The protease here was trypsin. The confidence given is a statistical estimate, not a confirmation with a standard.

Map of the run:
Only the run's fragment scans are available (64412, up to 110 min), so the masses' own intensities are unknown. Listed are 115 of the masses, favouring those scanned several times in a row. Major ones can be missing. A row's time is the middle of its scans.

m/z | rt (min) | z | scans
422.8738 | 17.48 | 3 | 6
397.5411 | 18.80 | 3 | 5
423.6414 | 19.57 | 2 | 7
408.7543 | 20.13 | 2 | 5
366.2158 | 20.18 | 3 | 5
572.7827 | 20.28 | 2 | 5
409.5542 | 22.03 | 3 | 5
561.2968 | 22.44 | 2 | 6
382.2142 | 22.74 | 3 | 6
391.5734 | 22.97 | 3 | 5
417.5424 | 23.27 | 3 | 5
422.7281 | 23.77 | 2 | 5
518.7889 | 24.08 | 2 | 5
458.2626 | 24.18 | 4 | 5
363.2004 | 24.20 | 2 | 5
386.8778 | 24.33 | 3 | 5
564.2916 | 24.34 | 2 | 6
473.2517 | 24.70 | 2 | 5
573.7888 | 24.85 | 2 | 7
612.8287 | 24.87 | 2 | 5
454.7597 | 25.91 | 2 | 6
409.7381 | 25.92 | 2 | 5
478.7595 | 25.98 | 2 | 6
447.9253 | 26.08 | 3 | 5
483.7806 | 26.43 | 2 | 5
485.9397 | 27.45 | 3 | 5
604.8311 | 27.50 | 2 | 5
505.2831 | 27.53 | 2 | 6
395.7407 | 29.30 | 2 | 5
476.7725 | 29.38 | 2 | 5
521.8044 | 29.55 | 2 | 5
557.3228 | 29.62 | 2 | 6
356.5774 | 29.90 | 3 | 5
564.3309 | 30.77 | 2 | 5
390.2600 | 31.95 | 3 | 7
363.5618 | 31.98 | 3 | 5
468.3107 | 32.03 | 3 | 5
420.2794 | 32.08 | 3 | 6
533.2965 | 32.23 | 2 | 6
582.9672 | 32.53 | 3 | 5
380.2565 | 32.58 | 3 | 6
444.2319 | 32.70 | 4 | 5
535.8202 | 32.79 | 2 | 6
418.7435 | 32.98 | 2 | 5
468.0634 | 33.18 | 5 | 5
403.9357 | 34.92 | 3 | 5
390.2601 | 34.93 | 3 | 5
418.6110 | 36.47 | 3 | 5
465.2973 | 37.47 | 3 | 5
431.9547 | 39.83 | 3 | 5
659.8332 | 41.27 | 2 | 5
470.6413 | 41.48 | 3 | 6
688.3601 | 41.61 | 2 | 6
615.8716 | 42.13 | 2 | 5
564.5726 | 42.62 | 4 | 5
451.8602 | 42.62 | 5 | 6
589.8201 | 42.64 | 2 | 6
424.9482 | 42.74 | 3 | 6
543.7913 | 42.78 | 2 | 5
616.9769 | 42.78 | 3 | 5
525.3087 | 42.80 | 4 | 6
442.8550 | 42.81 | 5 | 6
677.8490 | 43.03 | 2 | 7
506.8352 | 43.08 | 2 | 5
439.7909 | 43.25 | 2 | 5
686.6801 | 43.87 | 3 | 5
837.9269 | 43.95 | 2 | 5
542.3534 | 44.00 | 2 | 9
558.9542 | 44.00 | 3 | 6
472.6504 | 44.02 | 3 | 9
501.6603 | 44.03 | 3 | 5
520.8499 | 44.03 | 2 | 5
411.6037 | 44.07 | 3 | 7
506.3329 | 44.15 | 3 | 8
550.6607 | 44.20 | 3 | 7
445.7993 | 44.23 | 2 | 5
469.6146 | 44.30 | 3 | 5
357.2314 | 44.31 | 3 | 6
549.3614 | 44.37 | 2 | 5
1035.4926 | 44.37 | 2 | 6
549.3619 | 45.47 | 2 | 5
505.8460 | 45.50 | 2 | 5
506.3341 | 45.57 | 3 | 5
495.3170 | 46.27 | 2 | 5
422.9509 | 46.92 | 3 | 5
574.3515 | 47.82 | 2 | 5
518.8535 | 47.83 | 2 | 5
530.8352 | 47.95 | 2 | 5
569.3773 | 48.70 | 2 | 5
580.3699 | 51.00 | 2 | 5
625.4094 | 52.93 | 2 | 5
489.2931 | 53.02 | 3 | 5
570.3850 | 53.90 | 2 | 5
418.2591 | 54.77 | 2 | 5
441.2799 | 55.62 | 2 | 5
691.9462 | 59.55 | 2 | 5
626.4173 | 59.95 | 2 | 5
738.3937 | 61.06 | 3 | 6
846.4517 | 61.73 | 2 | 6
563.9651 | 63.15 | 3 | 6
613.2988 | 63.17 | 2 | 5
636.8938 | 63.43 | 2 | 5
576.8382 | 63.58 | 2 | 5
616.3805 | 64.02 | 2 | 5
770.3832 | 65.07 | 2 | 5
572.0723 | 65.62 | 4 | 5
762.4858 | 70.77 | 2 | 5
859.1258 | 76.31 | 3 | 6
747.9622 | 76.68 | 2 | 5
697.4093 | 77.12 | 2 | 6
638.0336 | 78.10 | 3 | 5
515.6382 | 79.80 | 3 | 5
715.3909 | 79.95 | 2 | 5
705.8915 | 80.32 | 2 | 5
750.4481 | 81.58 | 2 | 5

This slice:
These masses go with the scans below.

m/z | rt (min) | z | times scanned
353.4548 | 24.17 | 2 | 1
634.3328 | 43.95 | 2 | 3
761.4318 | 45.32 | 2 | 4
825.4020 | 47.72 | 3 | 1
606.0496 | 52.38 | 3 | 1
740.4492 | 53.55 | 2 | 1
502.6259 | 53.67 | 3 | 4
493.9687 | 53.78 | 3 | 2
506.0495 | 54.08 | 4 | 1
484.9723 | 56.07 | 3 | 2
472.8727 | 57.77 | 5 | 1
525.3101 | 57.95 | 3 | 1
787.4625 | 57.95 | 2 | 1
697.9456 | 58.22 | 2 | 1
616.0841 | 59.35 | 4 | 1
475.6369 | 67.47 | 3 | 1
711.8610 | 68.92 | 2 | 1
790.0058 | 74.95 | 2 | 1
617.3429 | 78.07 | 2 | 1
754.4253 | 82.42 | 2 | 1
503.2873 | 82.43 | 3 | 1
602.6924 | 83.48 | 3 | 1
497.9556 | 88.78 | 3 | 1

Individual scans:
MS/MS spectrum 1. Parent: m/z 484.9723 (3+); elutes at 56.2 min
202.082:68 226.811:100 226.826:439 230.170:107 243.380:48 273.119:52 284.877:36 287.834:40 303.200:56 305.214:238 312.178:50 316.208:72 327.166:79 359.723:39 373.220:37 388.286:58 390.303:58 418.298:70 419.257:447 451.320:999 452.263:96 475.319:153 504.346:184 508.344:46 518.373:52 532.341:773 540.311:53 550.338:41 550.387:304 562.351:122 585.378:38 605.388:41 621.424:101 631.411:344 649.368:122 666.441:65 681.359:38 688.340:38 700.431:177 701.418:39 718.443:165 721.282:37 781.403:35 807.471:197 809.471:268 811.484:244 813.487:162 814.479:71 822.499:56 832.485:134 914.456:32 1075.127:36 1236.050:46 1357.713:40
Marked peaks: 451.320 y1, 532.341 b2, 419.257 b1, 631.411 b3, 550.387 y2, 305.214 intact tag, 504.346 a2, 700.431 b4-H2O, 718.443 b4, 832.485 b5, 621.424 y3, 814.479 b5-H2O, 202.082 int(SN), 822.499 y5, 273.119 int(SNA), 701.418 b4-NH3, 359.723 y4-NH3^2
Best match: (tmtpro)-NLVSNAVK(tmtpro)
Match confidence: 0.99

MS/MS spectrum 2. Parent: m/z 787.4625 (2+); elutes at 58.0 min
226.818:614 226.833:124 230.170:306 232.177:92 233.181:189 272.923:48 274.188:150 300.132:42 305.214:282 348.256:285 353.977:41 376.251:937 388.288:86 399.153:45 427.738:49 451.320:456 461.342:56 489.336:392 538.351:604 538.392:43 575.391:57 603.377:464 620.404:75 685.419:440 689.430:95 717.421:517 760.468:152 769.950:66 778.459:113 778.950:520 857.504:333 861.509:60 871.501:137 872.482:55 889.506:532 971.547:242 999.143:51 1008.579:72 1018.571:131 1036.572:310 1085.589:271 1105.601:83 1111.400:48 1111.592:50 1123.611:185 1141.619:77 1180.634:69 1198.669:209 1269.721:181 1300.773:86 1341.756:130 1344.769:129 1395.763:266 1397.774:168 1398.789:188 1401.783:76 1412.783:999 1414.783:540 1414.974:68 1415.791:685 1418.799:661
Marked peaks: 376.251 b1, 538.351 y2, 889.506 b6, 778.950 parent-NH3^2, 717.421 b4, 603.377 b3, 451.320 y1, 685.419 y3, 489.336 b2, 857.504 y5, 1036.572 b7, 348.256 a1, 305.214 intact tag, 1085.589 y7, 971.547 y6, 1198.669 y8, 1123.611 b8, 871.501 b6-H2O, 1018.571 b7-H2O, 778.459 parent-H2O^2, 689.430 a4, 1105.601 b8-H2O, 1008.579 a7, 861.509 a6, 461.342 a2, 872.482 b6-NH3, 300.132 int(NNA)
Best match: (tmtpro)-ALNNATFSK(tmtpro)
Match confidence: 0.99

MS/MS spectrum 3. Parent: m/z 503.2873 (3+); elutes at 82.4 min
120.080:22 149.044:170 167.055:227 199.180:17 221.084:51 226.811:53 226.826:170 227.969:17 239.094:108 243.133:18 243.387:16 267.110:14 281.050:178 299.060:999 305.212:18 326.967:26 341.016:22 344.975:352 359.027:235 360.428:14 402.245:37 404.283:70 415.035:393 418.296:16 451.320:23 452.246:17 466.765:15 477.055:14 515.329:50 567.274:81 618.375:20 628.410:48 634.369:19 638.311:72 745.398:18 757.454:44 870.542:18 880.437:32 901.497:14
Marked peaks: 567.274 b2, 638.311 b3, 515.329 y4, 628.410 y5, 757.454 y6, 402.245 y3, 880.437 b5, 305.212 intact tag, 870.542 y7, 452.246 b1
Best match: (tmtpro)-M(ox)DALELLINR
Match confidence: 0.90

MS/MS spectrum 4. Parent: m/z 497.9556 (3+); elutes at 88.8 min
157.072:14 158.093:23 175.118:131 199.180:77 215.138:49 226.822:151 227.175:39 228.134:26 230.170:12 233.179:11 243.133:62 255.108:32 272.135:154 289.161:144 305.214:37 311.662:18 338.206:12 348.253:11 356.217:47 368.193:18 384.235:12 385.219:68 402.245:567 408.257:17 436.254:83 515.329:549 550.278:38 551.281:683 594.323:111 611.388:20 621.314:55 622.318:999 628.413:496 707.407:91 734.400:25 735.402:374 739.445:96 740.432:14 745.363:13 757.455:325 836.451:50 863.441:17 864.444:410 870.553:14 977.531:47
Relative to scan 3, this peptide measures about 16.00 Da lighter. Shared peaks include scan 3's y3, y4, y5 and y6. Moved by the same mass: that scan's b1 to 436.254, b2 to 551.281, b3 to 622.318, b5 to 864.444.
Marked peaks: 622.318 b3, 551.281 b2, 402.245 y3, 515.329 y4, 628.413 y5, 864.444 b5, 735.402 b4, 757.455 y6, 272.135 y2-NH3, 289.161 y2, 175.118 y1, 594.323 a3, 739.445 y6-H2O, 707.407 a4, 436.254 b1, 199.180 int(LL-CO), 385.219 y3-NH3, 243.133 int(LE), 836.451 a5, 215.138 int(LE-CO), 356.217 int(LEL), 977.531 b6, 227.175 int(LL), 305.214 intact tag, 228.134 int(IN), 158.093 y1-NH3, 611.388 y5-NH3, 408.257 a1, 740.432 y6-NH3, 338.206 int(LEL-H2O), 384.235 y3-H2O
Best match: (tmtpro)-MDALELLINR
Match confidence: 0.99

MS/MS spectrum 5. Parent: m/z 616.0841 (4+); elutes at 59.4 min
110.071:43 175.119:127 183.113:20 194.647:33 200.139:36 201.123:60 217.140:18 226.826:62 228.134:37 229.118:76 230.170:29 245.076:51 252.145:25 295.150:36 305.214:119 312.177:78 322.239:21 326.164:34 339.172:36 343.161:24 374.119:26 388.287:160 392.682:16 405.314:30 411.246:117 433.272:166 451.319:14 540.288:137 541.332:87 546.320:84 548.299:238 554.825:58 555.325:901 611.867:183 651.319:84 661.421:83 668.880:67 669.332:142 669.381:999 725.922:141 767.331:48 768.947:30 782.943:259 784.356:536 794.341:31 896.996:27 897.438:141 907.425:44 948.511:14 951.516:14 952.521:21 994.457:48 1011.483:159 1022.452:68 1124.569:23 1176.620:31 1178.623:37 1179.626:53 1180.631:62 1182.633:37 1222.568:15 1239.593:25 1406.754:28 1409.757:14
Marked peaks: 669.381 b6^2, 555.325 b4^2, 784.356 y6, 782.943 b8^2, 548.299 b2, 611.867 b5^2, 433.272 b1, 1011.483 y8, 669.332 y5, 897.438 y7, 725.922 b7^2, 540.288 y4, 175.119 y1, 305.214 intact tag, 411.246 y3, 651.319 y5-H2O, 546.320 b4-H2O^2, 661.421 int(K(tmtpro)LD), 312.177 y2, 229.118 int(LD), 201.123 int(LD-CO), 245.076 int(DE), 767.331 y6-NH3, 994.457 y8-NH3, 110.071 immonium H, 228.134 int(IN), 295.150 y2-NH3, 200.139 int(IN-CO), 326.164 y5-H2O^2, 896.996 b10^2, 374.119 int(DEE), 1239.593 y10, 343.161 int(DIN), 1124.569 y9, 952.521 b11-H2O^2, 392.682 y6^2, 1222.568 y10-NH3, 948.511 y13-H2O^2
Best match: (tmtpro)-QDEK(tmtpro)LDINIDEEVHR
Match confidence: 0.99

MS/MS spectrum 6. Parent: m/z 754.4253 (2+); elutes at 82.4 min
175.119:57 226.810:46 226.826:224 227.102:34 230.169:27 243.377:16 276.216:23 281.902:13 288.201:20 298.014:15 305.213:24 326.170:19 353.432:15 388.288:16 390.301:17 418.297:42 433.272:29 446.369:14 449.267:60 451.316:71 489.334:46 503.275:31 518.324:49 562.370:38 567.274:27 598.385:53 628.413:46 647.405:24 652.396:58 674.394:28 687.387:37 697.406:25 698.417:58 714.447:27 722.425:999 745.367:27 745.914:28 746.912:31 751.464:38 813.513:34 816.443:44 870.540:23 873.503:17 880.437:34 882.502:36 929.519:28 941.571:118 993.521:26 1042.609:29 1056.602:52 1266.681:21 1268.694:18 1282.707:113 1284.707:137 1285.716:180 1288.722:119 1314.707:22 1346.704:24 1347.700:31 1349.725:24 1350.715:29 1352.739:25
Same neutral mass as scan 3, in a different charge state and at about the same time. The peaks in common include scan 3's b2, b5, y5 and y7.
Marked peaks: 722.425 parent-CH4SO^2, 941.571 y8, 175.119 y1, 1056.602 y9, 628.413 y5, 816.443 b5-CH4SO, 880.437 b5, 503.275 b2-CH4SO, 1042.609 b7-CH4SO, 929.519 b6-CH4SO, 745.914 parent-NH3^2, 567.274 b2, 993.521 b6, 305.213 intact tag, 870.540 y7
Best match: (tmtpro)-M(ox)DALELLINR
Match confidence: 0.90

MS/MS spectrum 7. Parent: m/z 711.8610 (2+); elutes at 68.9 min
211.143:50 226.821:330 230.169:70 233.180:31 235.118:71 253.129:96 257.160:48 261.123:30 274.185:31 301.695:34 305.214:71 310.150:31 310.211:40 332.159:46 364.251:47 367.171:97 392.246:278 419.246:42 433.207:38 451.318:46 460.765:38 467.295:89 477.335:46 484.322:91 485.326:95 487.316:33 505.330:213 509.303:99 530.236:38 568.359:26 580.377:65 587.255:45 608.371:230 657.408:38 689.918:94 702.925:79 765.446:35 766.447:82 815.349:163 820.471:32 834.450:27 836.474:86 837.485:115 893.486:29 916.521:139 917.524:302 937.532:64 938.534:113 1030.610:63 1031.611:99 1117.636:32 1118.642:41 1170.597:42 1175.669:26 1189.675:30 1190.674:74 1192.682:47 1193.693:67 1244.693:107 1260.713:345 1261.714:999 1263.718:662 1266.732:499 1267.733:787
Marked peaks: 608.371 b3, 815.349 y8, 509.303 b2, 367.171 y4, 253.129 y2, 235.118 y2-H2O, 305.214 intact tag, 580.377 a3, 587.255 y6, 1170.597 b9, 530.236 y5, 310.150 y3, 893.486 b6
Best match: (tmtpro)-FGVPMGYGGPH
Match confidence: 0.90

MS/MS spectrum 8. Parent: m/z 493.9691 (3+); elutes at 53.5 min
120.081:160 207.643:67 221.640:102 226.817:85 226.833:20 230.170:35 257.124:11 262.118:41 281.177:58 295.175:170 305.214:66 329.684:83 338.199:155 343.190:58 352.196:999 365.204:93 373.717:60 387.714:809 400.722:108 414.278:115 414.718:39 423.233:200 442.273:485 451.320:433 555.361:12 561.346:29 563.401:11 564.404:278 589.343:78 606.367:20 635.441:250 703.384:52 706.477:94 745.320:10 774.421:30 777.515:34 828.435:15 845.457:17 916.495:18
Marked peaks: 352.196 b3^2, 387.714 b4^2, 442.273 b1, 451.320 y1, 564.404 y2, 635.441 y3, 423.233 b5^2, 295.175 b2^2, 120.081 immonium F, 414.278 a1, 221.640 b1^2, 706.477 y4, 589.343 b2, 305.214 intact tag, 343.190 b3-H2O^2, 703.384 b3, 262.118 int(FN), 414.718 b5-NH3^2, 777.515 y5, 774.421 b4, 561.346 a2, 916.495 b6, 845.457 b5, 828.435 b5-NH3, 257.124 int(NAA)
Best match: (tmtpro)-HFNAAALK(tmtpro)
Match confidence: 0.99

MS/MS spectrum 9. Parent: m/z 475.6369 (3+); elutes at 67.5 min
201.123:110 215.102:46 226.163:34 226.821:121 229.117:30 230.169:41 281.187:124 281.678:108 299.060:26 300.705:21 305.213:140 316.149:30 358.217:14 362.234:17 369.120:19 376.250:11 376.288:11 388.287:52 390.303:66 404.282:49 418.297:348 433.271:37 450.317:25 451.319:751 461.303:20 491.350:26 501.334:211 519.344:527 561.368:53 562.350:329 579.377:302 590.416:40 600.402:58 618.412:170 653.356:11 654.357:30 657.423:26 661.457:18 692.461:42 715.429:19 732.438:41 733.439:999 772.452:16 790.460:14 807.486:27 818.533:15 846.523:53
Marked peaks: 733.439 b4, 451.319 y1, 519.344 b2, 418.297 b1, 562.350 y2-NH3, 579.377 y2, 501.334 b2-H2O, 618.412 b3, 305.213 intact tag, 201.123 int(TV), 281.678 y2-NH3^2, 390.303 a1, 600.402 b3-H2O, 846.523 b5, 561.368 y2-H2O, 215.102 int(VD), 692.461 y3, 590.416 a3, 226.163 y1^2, 229.117 int(DL), 316.149 int(TVD), 807.486 y4, 491.350 a2, 715.429 b4-H2O, 818.533 a5, 790.460 y4-NH3
Best match: (tmtpro)-LTVDLQK(tmtpro)
Match confidence: 0.95

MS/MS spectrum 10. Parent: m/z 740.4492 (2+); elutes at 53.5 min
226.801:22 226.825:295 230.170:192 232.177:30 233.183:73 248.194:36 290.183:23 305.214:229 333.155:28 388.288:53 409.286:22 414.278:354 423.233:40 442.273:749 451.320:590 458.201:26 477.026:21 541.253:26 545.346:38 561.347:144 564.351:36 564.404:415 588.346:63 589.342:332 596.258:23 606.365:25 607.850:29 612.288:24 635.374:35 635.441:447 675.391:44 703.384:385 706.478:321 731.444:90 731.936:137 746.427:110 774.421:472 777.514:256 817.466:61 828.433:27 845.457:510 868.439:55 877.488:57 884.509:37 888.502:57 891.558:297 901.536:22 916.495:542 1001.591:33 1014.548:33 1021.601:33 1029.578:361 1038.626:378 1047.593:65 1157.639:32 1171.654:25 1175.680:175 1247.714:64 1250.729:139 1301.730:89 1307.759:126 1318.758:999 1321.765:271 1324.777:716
Same neutral mass as scan 8, in a different charge state and at about the same time. Shared peaks include that scan's b5, b5^2, b6, y1, y2, y3, y4 and y5.
Marked peaks: 442.273 b1, 451.320 y1, 916.495 b6, 845.457 b5, 774.421 b4, 635.441 y3, 564.404 y2, 703.384 b3, 1038.626 y7, 1029.578 b7, 414.278 a1, 589.342 b2, 706.478 y4, 891.558 y6, 777.514 y5, 305.214 intact tag, 561.347 a2, 731.936 parent-NH3^2, 746.427 a4, 731.444 parent-H2O^2, 817.466 a5, 888.502 a6, 675.391 a3, 423.233 b5^2, 1001.591 a7, 1021.601 y7-NH3, 333.155 int(FNA), 828.433 b5-NH3
Best match: (tmtpro)-HFNAAALK(tmtpro)
Match confidence: 0.99

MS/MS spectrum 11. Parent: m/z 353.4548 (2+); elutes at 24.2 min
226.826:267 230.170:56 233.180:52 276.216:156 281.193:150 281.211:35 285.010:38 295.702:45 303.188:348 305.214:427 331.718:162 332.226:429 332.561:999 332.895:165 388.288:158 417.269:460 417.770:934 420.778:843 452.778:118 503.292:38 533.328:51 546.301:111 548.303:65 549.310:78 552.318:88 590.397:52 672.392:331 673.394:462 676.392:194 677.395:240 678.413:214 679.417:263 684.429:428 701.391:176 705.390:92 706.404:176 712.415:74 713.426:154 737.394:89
Marked peaks: no assignments
Best match: unidentified

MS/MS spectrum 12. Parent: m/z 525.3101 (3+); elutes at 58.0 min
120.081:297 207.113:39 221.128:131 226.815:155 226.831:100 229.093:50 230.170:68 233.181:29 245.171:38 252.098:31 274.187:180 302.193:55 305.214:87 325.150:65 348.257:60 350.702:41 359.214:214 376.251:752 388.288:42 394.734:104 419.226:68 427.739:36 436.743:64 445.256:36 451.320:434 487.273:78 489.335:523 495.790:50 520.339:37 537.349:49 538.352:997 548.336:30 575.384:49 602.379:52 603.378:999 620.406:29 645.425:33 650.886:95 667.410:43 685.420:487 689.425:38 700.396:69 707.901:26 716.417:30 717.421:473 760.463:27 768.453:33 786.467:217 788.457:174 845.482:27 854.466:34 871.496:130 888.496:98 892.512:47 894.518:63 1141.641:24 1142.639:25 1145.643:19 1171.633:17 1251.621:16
The same neutral mass as scan 2, in a different charge state and at about the same time. The peaks in common include that scan's b1, b2, b3, b4, y1, y2 and y3.
Marked peaks: 603.378 b3, 538.352 y2, 376.251 b1, 489.335 b2, 685.420 y3, 717.421 b4, 451.320 y1, 120.081 immonium F, 786.467 y4, 788.457 b5, 871.496 b6-H2O, 305.214 intact tag, 700.396 b4-NH3, 348.257 a1, 229.093 int(NN), 575.384 a3, 667.410 y3-H2O, 689.425 a4, 520.339 y2-H2O, 768.453 y4-H2O, 760.463 a5
Best match: (tmtpro)-ALNNATFSK(tmtpro)
Match confidence: 0.99

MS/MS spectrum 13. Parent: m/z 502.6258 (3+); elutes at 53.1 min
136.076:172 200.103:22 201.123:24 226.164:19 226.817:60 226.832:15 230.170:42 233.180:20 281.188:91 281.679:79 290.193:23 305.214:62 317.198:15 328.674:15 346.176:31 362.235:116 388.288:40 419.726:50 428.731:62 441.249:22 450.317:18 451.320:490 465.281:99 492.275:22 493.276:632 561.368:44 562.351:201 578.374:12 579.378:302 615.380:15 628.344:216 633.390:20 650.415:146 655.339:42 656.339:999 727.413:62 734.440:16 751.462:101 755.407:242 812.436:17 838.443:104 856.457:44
Marked peaks: 656.339 b3, 493.276 b2, 451.320 y1, 579.378 y2, 755.407 b4, 628.344 a3, 562.351 y2-NH3, 136.076 immonium Y, 650.415 y3, 362.235 b1, 838.443 b5-H2O, 751.462 y4, 465.281 a2, 281.679 y2-NH3^2, 727.413 a4, 305.214 intact tag, 561.368 y2-H2O, 856.457 b5, 201.123 int(VT), 290.193 y2^2, 200.103 int(AQ), 633.390 y3-NH3, 226.164 y1^2, 734.440 y4-NH3, 317.198 y3-NH3^2
Best match: (tmtpro)-GMYVTAQK(tmtpro)
Match confidence: 0.99

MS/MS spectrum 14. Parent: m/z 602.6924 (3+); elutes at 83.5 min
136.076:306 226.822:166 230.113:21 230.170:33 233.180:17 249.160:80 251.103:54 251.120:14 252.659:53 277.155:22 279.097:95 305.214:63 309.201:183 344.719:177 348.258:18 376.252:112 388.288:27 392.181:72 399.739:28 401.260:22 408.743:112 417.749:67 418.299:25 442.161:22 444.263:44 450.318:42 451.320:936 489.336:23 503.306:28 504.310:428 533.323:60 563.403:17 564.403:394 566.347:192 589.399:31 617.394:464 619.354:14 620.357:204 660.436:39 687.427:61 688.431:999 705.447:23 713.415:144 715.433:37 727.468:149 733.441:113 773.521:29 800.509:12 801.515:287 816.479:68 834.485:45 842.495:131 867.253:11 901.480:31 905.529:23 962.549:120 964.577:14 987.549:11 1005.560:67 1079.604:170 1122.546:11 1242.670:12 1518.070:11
Marked peaks: 688.431 b4, 451.320 y1, 617.394 b3, 504.310 b2, 564.403 y2, 136.076 immonium Y, 801.515 b5, 1079.604 b7, 727.468 y3, 842.495 y4, 376.252 b1, 279.097 int(YD), 249.160 int(IY-CO), 392.181 int(IYD), 1005.560 y5, 305.214 intact tag, 251.103 int(YD-CO), 660.436 a4, 589.399 a3, 773.521 a5, 442.161 int(YDY), 277.155 int(IY), 348.258 a1, 964.577 b6, 1242.670 b8, 987.549 y5-H2O
Best match: (tmtpro)-AQLAIYDYIK(tmtpro)
Match confidence: 0.99
Probably co-isolated: (tmtpro)-IDSITAGMFDK(tmtpro)/3 at m/z 602.67, with 533.323 b2, 566.347 y2, 620.357 b3, 713.415 y3, 733.441 b4, 834.485 b5, 901.480 y5, 905.529 b6, 962.549 b7

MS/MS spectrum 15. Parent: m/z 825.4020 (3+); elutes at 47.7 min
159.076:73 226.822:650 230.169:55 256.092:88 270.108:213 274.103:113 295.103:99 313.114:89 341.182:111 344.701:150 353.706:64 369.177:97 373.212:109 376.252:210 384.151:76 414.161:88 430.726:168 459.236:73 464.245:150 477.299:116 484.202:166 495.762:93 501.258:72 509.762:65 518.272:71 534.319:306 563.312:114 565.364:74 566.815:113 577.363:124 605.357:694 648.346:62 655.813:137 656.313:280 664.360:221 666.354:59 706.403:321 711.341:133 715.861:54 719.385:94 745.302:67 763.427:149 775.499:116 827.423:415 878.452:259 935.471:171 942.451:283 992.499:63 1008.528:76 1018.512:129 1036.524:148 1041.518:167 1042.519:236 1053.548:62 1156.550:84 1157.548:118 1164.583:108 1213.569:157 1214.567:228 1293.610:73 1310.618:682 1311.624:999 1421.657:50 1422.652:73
Marked peaks: 1311.624 y12 13C, 605.357 b4, 1310.618 y12, 827.423 y7, 706.403 b5, 534.319 b3, 942.451 y8, 878.452 b7, 1214.567 y11 13C, 664.360 y6, 270.108 int(PGD), 376.252 b1, 935.471 b8, 1041.518 y9, 484.202 int(PGDVD), 1213.569 y11, 464.245 y4, 763.427 b6, 1036.524 b9, 655.813 y12^2, 1018.512 b9-H2O, 577.363 a4, 1157.548 y10 13C, 477.299 b2, 563.312 y5, 274.103 int(TGD), 1164.583 b10, 369.177 int(PGDV), 256.092 int(TGD-H2O), 1156.550 y10, 1008.528 a9, 159.076 int(TG), 1422.652 y13-NH3 13C, 1421.657 y13-NH3
Best match: (tmtpro)-ATGATGDGTQPGDVDYTVSTTR
Match confidence: 0.99

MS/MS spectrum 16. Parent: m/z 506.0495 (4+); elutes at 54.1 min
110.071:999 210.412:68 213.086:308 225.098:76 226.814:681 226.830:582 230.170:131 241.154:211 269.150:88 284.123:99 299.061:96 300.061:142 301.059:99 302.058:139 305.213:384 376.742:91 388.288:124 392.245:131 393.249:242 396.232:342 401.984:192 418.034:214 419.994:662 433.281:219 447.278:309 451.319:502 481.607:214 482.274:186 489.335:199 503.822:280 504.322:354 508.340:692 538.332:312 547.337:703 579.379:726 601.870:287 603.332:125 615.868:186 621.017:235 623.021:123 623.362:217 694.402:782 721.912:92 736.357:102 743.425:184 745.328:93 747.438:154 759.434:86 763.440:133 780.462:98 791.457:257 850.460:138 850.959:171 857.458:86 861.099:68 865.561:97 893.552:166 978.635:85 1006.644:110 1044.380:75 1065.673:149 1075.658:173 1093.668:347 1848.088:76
Marked peaks: 110.071 immonium H, 694.402 y4, 579.379 y3, 547.337 b7^2, 508.340 y2, 451.319 y1, 305.213 intact tag, 504.322 b6^2 13C, 1093.668 b7, 396.232 y5^2, 538.332 b7-H2O^2, 447.278 b5^2, 213.086 int(PD), 503.822 b6^2, 791.457 y5, 481.607 b10^3, 615.868 b8^2, 1075.658 b7-H2O, 893.552 b5, 1065.673 a7, 763.440 b4-NH3, 1006.644 b6, 284.123 int(PDA), 780.462 b4, 865.561 a5, 721.912 b10^2, 978.635 a6, 225.098 int(SH)
Best match: (tmtpro)-RTFAIISHPDAGK(tmtpro)
Match confidence: 0.99

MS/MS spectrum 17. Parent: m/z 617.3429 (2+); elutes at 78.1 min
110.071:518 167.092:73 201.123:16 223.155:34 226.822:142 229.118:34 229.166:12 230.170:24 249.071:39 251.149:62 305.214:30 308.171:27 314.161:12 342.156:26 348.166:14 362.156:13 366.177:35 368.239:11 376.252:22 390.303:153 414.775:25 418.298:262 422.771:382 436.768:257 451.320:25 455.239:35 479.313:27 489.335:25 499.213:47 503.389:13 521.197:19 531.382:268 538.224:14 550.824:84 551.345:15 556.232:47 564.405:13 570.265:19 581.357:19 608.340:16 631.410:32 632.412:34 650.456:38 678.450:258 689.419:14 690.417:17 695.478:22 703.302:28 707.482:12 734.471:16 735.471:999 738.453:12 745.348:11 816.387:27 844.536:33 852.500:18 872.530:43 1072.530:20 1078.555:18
Marked peaks: 735.471 b4, 110.071 immonium H, 531.382 b2, 418.298 b1, 678.450 b3, 436.768 b5^2, 390.303 a1, 550.824 b7^2, 251.149 int(HL), 499.213 y4, 556.232 y5, 872.530 b5, 249.071 y2, 650.456 a3, 366.177 int(HLD), 455.239 int(LFGH), 229.118 int(LD), 223.155 int(HL-CO), 844.536 a5, 305.214 intact tag, 703.302 y6, 816.387 y7, 308.171 int(GHL), 342.156 int(FGH), 608.340 parent-H2O^2, 201.123 int(LD-CO), 538.224 y5-H2O, 362.156 y3, 503.389 a2
Best match: (tmtpro)-ILFGHLDD
Match confidence: 0.99

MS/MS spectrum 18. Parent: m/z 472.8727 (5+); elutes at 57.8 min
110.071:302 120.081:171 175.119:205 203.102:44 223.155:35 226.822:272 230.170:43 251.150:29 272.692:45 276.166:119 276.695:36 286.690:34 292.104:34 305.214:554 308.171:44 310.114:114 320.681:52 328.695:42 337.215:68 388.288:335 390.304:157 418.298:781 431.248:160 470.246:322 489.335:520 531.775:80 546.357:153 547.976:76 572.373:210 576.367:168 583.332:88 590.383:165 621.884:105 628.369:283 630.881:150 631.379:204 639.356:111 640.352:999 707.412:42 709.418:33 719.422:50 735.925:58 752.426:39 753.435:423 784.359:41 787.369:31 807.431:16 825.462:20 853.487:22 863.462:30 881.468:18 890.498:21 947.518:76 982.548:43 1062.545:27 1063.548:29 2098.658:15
Marked peaks: 640.352 y6, 418.298 b1, 305.214 intact tag, 489.335 b2, 753.435 y7, 470.246 y4, 110.071 immonium H, 572.373 b3-H2O, 175.119 y1, 120.081 immonium F, 576.367 b5^2, 590.383 b3, 390.304 a1, 276.166 y2, 310.114 int(DGH), 583.332 y5, 531.775 y10^2, 547.976 y12^3, 947.518 y9, 735.925 b8^2, 320.681 y6^2, 719.422 b4, 308.171 int(GHI), 707.412 b7^2, 752.426 int(K(tmtpro)FDG), 223.155 int(HI-CO), 709.418 int(EK(tmtpro)F), 251.150 int(HI), 1063.548 y10 13C, 1062.545 y10, 890.498 y8
Best match: (tmtpro)-LATEK(tmtpro)FDGHIGIGHTR
Match confidence: 0.99

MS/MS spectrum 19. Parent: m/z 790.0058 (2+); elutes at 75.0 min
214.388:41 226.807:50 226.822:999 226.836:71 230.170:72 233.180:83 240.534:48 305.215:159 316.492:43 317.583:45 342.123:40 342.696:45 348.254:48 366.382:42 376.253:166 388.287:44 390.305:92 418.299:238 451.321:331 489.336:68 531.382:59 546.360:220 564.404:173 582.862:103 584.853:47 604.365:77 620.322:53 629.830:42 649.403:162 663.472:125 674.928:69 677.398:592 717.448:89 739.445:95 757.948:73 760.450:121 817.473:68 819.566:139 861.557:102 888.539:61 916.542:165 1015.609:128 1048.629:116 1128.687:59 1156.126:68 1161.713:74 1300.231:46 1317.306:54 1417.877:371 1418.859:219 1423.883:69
Marked peaks: 451.321 y1, 418.299 b1, 564.404 y2, 916.542 b6, 305.215 intact tag, 819.566 y5, 1015.609 b7, 663.472 y3, 760.450 b4, 1048.629 y7, 390.305 a1, 1161.713 y8, 817.473 b5, 531.382 b2, 1128.687 b8
Best match: (tmtpro)-LINDGVVLK(tmtpro)
Match confidence: 0.50
Not ruled out: (tmtpro)-LLNDGVVLK(tmtpro) (0.50)

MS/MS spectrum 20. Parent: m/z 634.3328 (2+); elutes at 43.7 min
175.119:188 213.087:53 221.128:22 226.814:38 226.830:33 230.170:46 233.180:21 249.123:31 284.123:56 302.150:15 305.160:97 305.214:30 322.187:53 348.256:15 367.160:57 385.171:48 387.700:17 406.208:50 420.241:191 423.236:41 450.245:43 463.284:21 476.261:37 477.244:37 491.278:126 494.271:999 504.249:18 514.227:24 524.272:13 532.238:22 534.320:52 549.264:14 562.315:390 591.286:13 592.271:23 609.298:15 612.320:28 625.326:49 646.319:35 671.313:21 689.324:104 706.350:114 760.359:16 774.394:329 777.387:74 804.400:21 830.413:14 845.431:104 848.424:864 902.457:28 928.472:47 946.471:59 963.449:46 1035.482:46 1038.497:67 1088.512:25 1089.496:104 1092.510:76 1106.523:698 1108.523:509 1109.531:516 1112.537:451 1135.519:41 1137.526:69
Marked peaks: 494.271 y4, 848.424 y8, 562.315 b3, 774.394 b5, 420.241 b1, 175.119 y1, 491.278 b2, 706.350 y6, 845.431 b6, 689.324 y6-NH3, 305.160 y2-NH3, 777.387 y7, 946.471 b7, 284.123 int(APD), 213.087 int(PD), 322.187 y2, 534.320 a3, 406.208 y3-NH3, 625.326 parent-H2O^2, 385.171 int(PDAT), 928.472 b7-H2O, 423.236 y3, 477.244 y4-NH3, 476.261 y4-H2O, 249.123 int(TF), 305.214 intact tag, 592.271 y5-NH3, 221.128 int(TF-CO), 532.238 int(PDATF), 463.284 a2, 760.359 y7-NH3, 609.298 y5, 830.413 y8-H2O, 591.286 y5-H2O
Best match: (tmtpro)-DAAPDATFR
Match confidence: 0.99

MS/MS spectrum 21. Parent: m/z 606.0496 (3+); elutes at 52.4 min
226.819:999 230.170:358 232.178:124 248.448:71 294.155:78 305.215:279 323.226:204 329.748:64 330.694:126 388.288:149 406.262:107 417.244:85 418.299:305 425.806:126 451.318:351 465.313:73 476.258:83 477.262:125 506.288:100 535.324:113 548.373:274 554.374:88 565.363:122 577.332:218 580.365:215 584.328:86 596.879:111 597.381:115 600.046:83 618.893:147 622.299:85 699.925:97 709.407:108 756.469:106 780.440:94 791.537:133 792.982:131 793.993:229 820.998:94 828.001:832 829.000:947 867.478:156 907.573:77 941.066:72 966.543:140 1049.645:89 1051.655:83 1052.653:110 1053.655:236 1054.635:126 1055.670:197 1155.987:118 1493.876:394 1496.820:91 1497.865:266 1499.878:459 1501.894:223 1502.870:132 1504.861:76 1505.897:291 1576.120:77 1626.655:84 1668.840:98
Marked peaks: 451.318 y1, 418.299 b1, 305.215 intact tag, 580.365 y2, 867.478 y5, 618.893 b6^2, 966.543 y6, 425.806 b2^2, 709.407 y3, 699.925 y7^2, 780.440 y4, 554.374 b5^2, 600.046 parent-H2O^3
Best match: (tmtpro)-LK(tmtpro)VSAEEK(tmtpro)
Match confidence: 0.99

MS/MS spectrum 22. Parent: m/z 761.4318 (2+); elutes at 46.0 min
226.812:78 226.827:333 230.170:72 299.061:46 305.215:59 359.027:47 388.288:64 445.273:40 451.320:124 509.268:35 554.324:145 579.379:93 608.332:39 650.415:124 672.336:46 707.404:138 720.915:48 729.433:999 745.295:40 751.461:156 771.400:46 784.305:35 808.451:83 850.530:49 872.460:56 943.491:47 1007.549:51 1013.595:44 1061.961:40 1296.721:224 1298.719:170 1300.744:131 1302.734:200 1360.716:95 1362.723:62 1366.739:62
Compared with scan 13, the neutral mass is about 15.99 Da heavier. Shared peaks include scan 13's y1, y2, y3 and y4. Shifted by that mass: scan 13's b2 to 509.268, b3 to 672.336, b4 to 771.400, b5 to 872.460.
Marked peaks: 729.433 parent-CH4SO^2, 751.461 y4, 707.404 b4-CH4SO, 451.320 y1, 650.415 y3, 579.379 y2, 808.451 b5-CH4SO, 305.215 intact tag, 872.460 b5, 1007.549 b7-CH4SO, 850.530 y5, 943.491 b6, 771.400 b4, 672.336 b3, 1013.595 y6, 445.273 b2-CH4SO, 608.332 b3-CH4SO, 509.268 b2
Best match: (tmtpro)-GM(ox)YVTAQK(tmtpro)
Match confidence: 0.99

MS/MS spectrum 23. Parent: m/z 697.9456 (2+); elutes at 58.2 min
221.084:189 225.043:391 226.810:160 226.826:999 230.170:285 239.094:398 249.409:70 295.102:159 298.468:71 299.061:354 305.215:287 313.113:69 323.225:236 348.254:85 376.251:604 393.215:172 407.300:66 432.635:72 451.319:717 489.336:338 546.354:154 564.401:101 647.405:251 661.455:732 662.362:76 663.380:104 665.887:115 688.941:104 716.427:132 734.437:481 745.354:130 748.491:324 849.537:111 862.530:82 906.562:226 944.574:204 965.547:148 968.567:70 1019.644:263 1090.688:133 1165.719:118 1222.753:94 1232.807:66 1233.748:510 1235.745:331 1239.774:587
Marked peaks: 661.455 y3, 451.319 y1, 376.251 b1, 734.437 b5, 489.336 b2, 748.491 y4, 305.215 intact tag, 1019.644 y7, 647.405 b4, 906.562 y6, 944.574 b7, 546.354 b3, 716.427 b5-H2O, 849.537 y5, 688.941 parent-H2O^2, 564.401 y2, 348.254 a1
Best match: (tmtpro)-ALGTSPIK(tmtpro)
Match confidence: 0.99

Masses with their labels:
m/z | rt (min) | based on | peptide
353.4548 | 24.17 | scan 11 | no label
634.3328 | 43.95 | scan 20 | (tmtpro)-DAAPDATFR
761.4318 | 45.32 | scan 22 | (tmtpro)-GM(ox)YVTAQK(tmtpro)
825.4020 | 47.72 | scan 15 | (tmtpro)-ATGATGDGTQPGDVDYTVSTTR
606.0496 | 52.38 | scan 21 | (tmtpro)-LK(tmtpro)VSAEEK(tmtpro)
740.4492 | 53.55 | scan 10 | (tmtpro)-HFNAAALK(tmtpro)
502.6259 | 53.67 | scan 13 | (tmtpro)-GMYVTAQK(tmtpro)
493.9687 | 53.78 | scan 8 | (tmtpro)-HFNAAALK(tmtpro)
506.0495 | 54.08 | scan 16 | (tmtpro)-RTFAIISHPDAGK(tmtpro)
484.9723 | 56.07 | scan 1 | (tmtpro)-NLVSNAVK(tmtpro)
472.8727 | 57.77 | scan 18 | (tmtpro)-LATEK(tmtpro)FDGHIGIGHTR
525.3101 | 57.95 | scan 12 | (tmtpro)-ALNNATFSK(tmtpro)
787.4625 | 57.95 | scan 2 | (tmtpro)-ALNNATFSK(tmtpro)
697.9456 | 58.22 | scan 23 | (tmtpro)-ALGTSPIK(tmtpro)
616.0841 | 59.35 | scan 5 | (tmtpro)-QDEK(tmtpro)LDINIDEEVHR
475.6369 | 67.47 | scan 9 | (tmtpro)-LTVDLQK(tmtpro)
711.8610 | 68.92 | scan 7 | (tmtpro)-FGVPMGYGGPH
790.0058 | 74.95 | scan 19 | (tmtpro)-LINDGVVLK(tmtpro) (I or L uncertain)
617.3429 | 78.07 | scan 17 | (tmtpro)-ILFGHLDD
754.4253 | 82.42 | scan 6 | (tmtpro)-M(ox)DALELLINR
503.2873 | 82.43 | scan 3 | (tmtpro)-M(ox)DALELLINR
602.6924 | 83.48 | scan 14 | (tmtpro)-AQLAIYDYIK(tmtpro)
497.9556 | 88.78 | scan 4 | (tmtpro)-MDALELLINR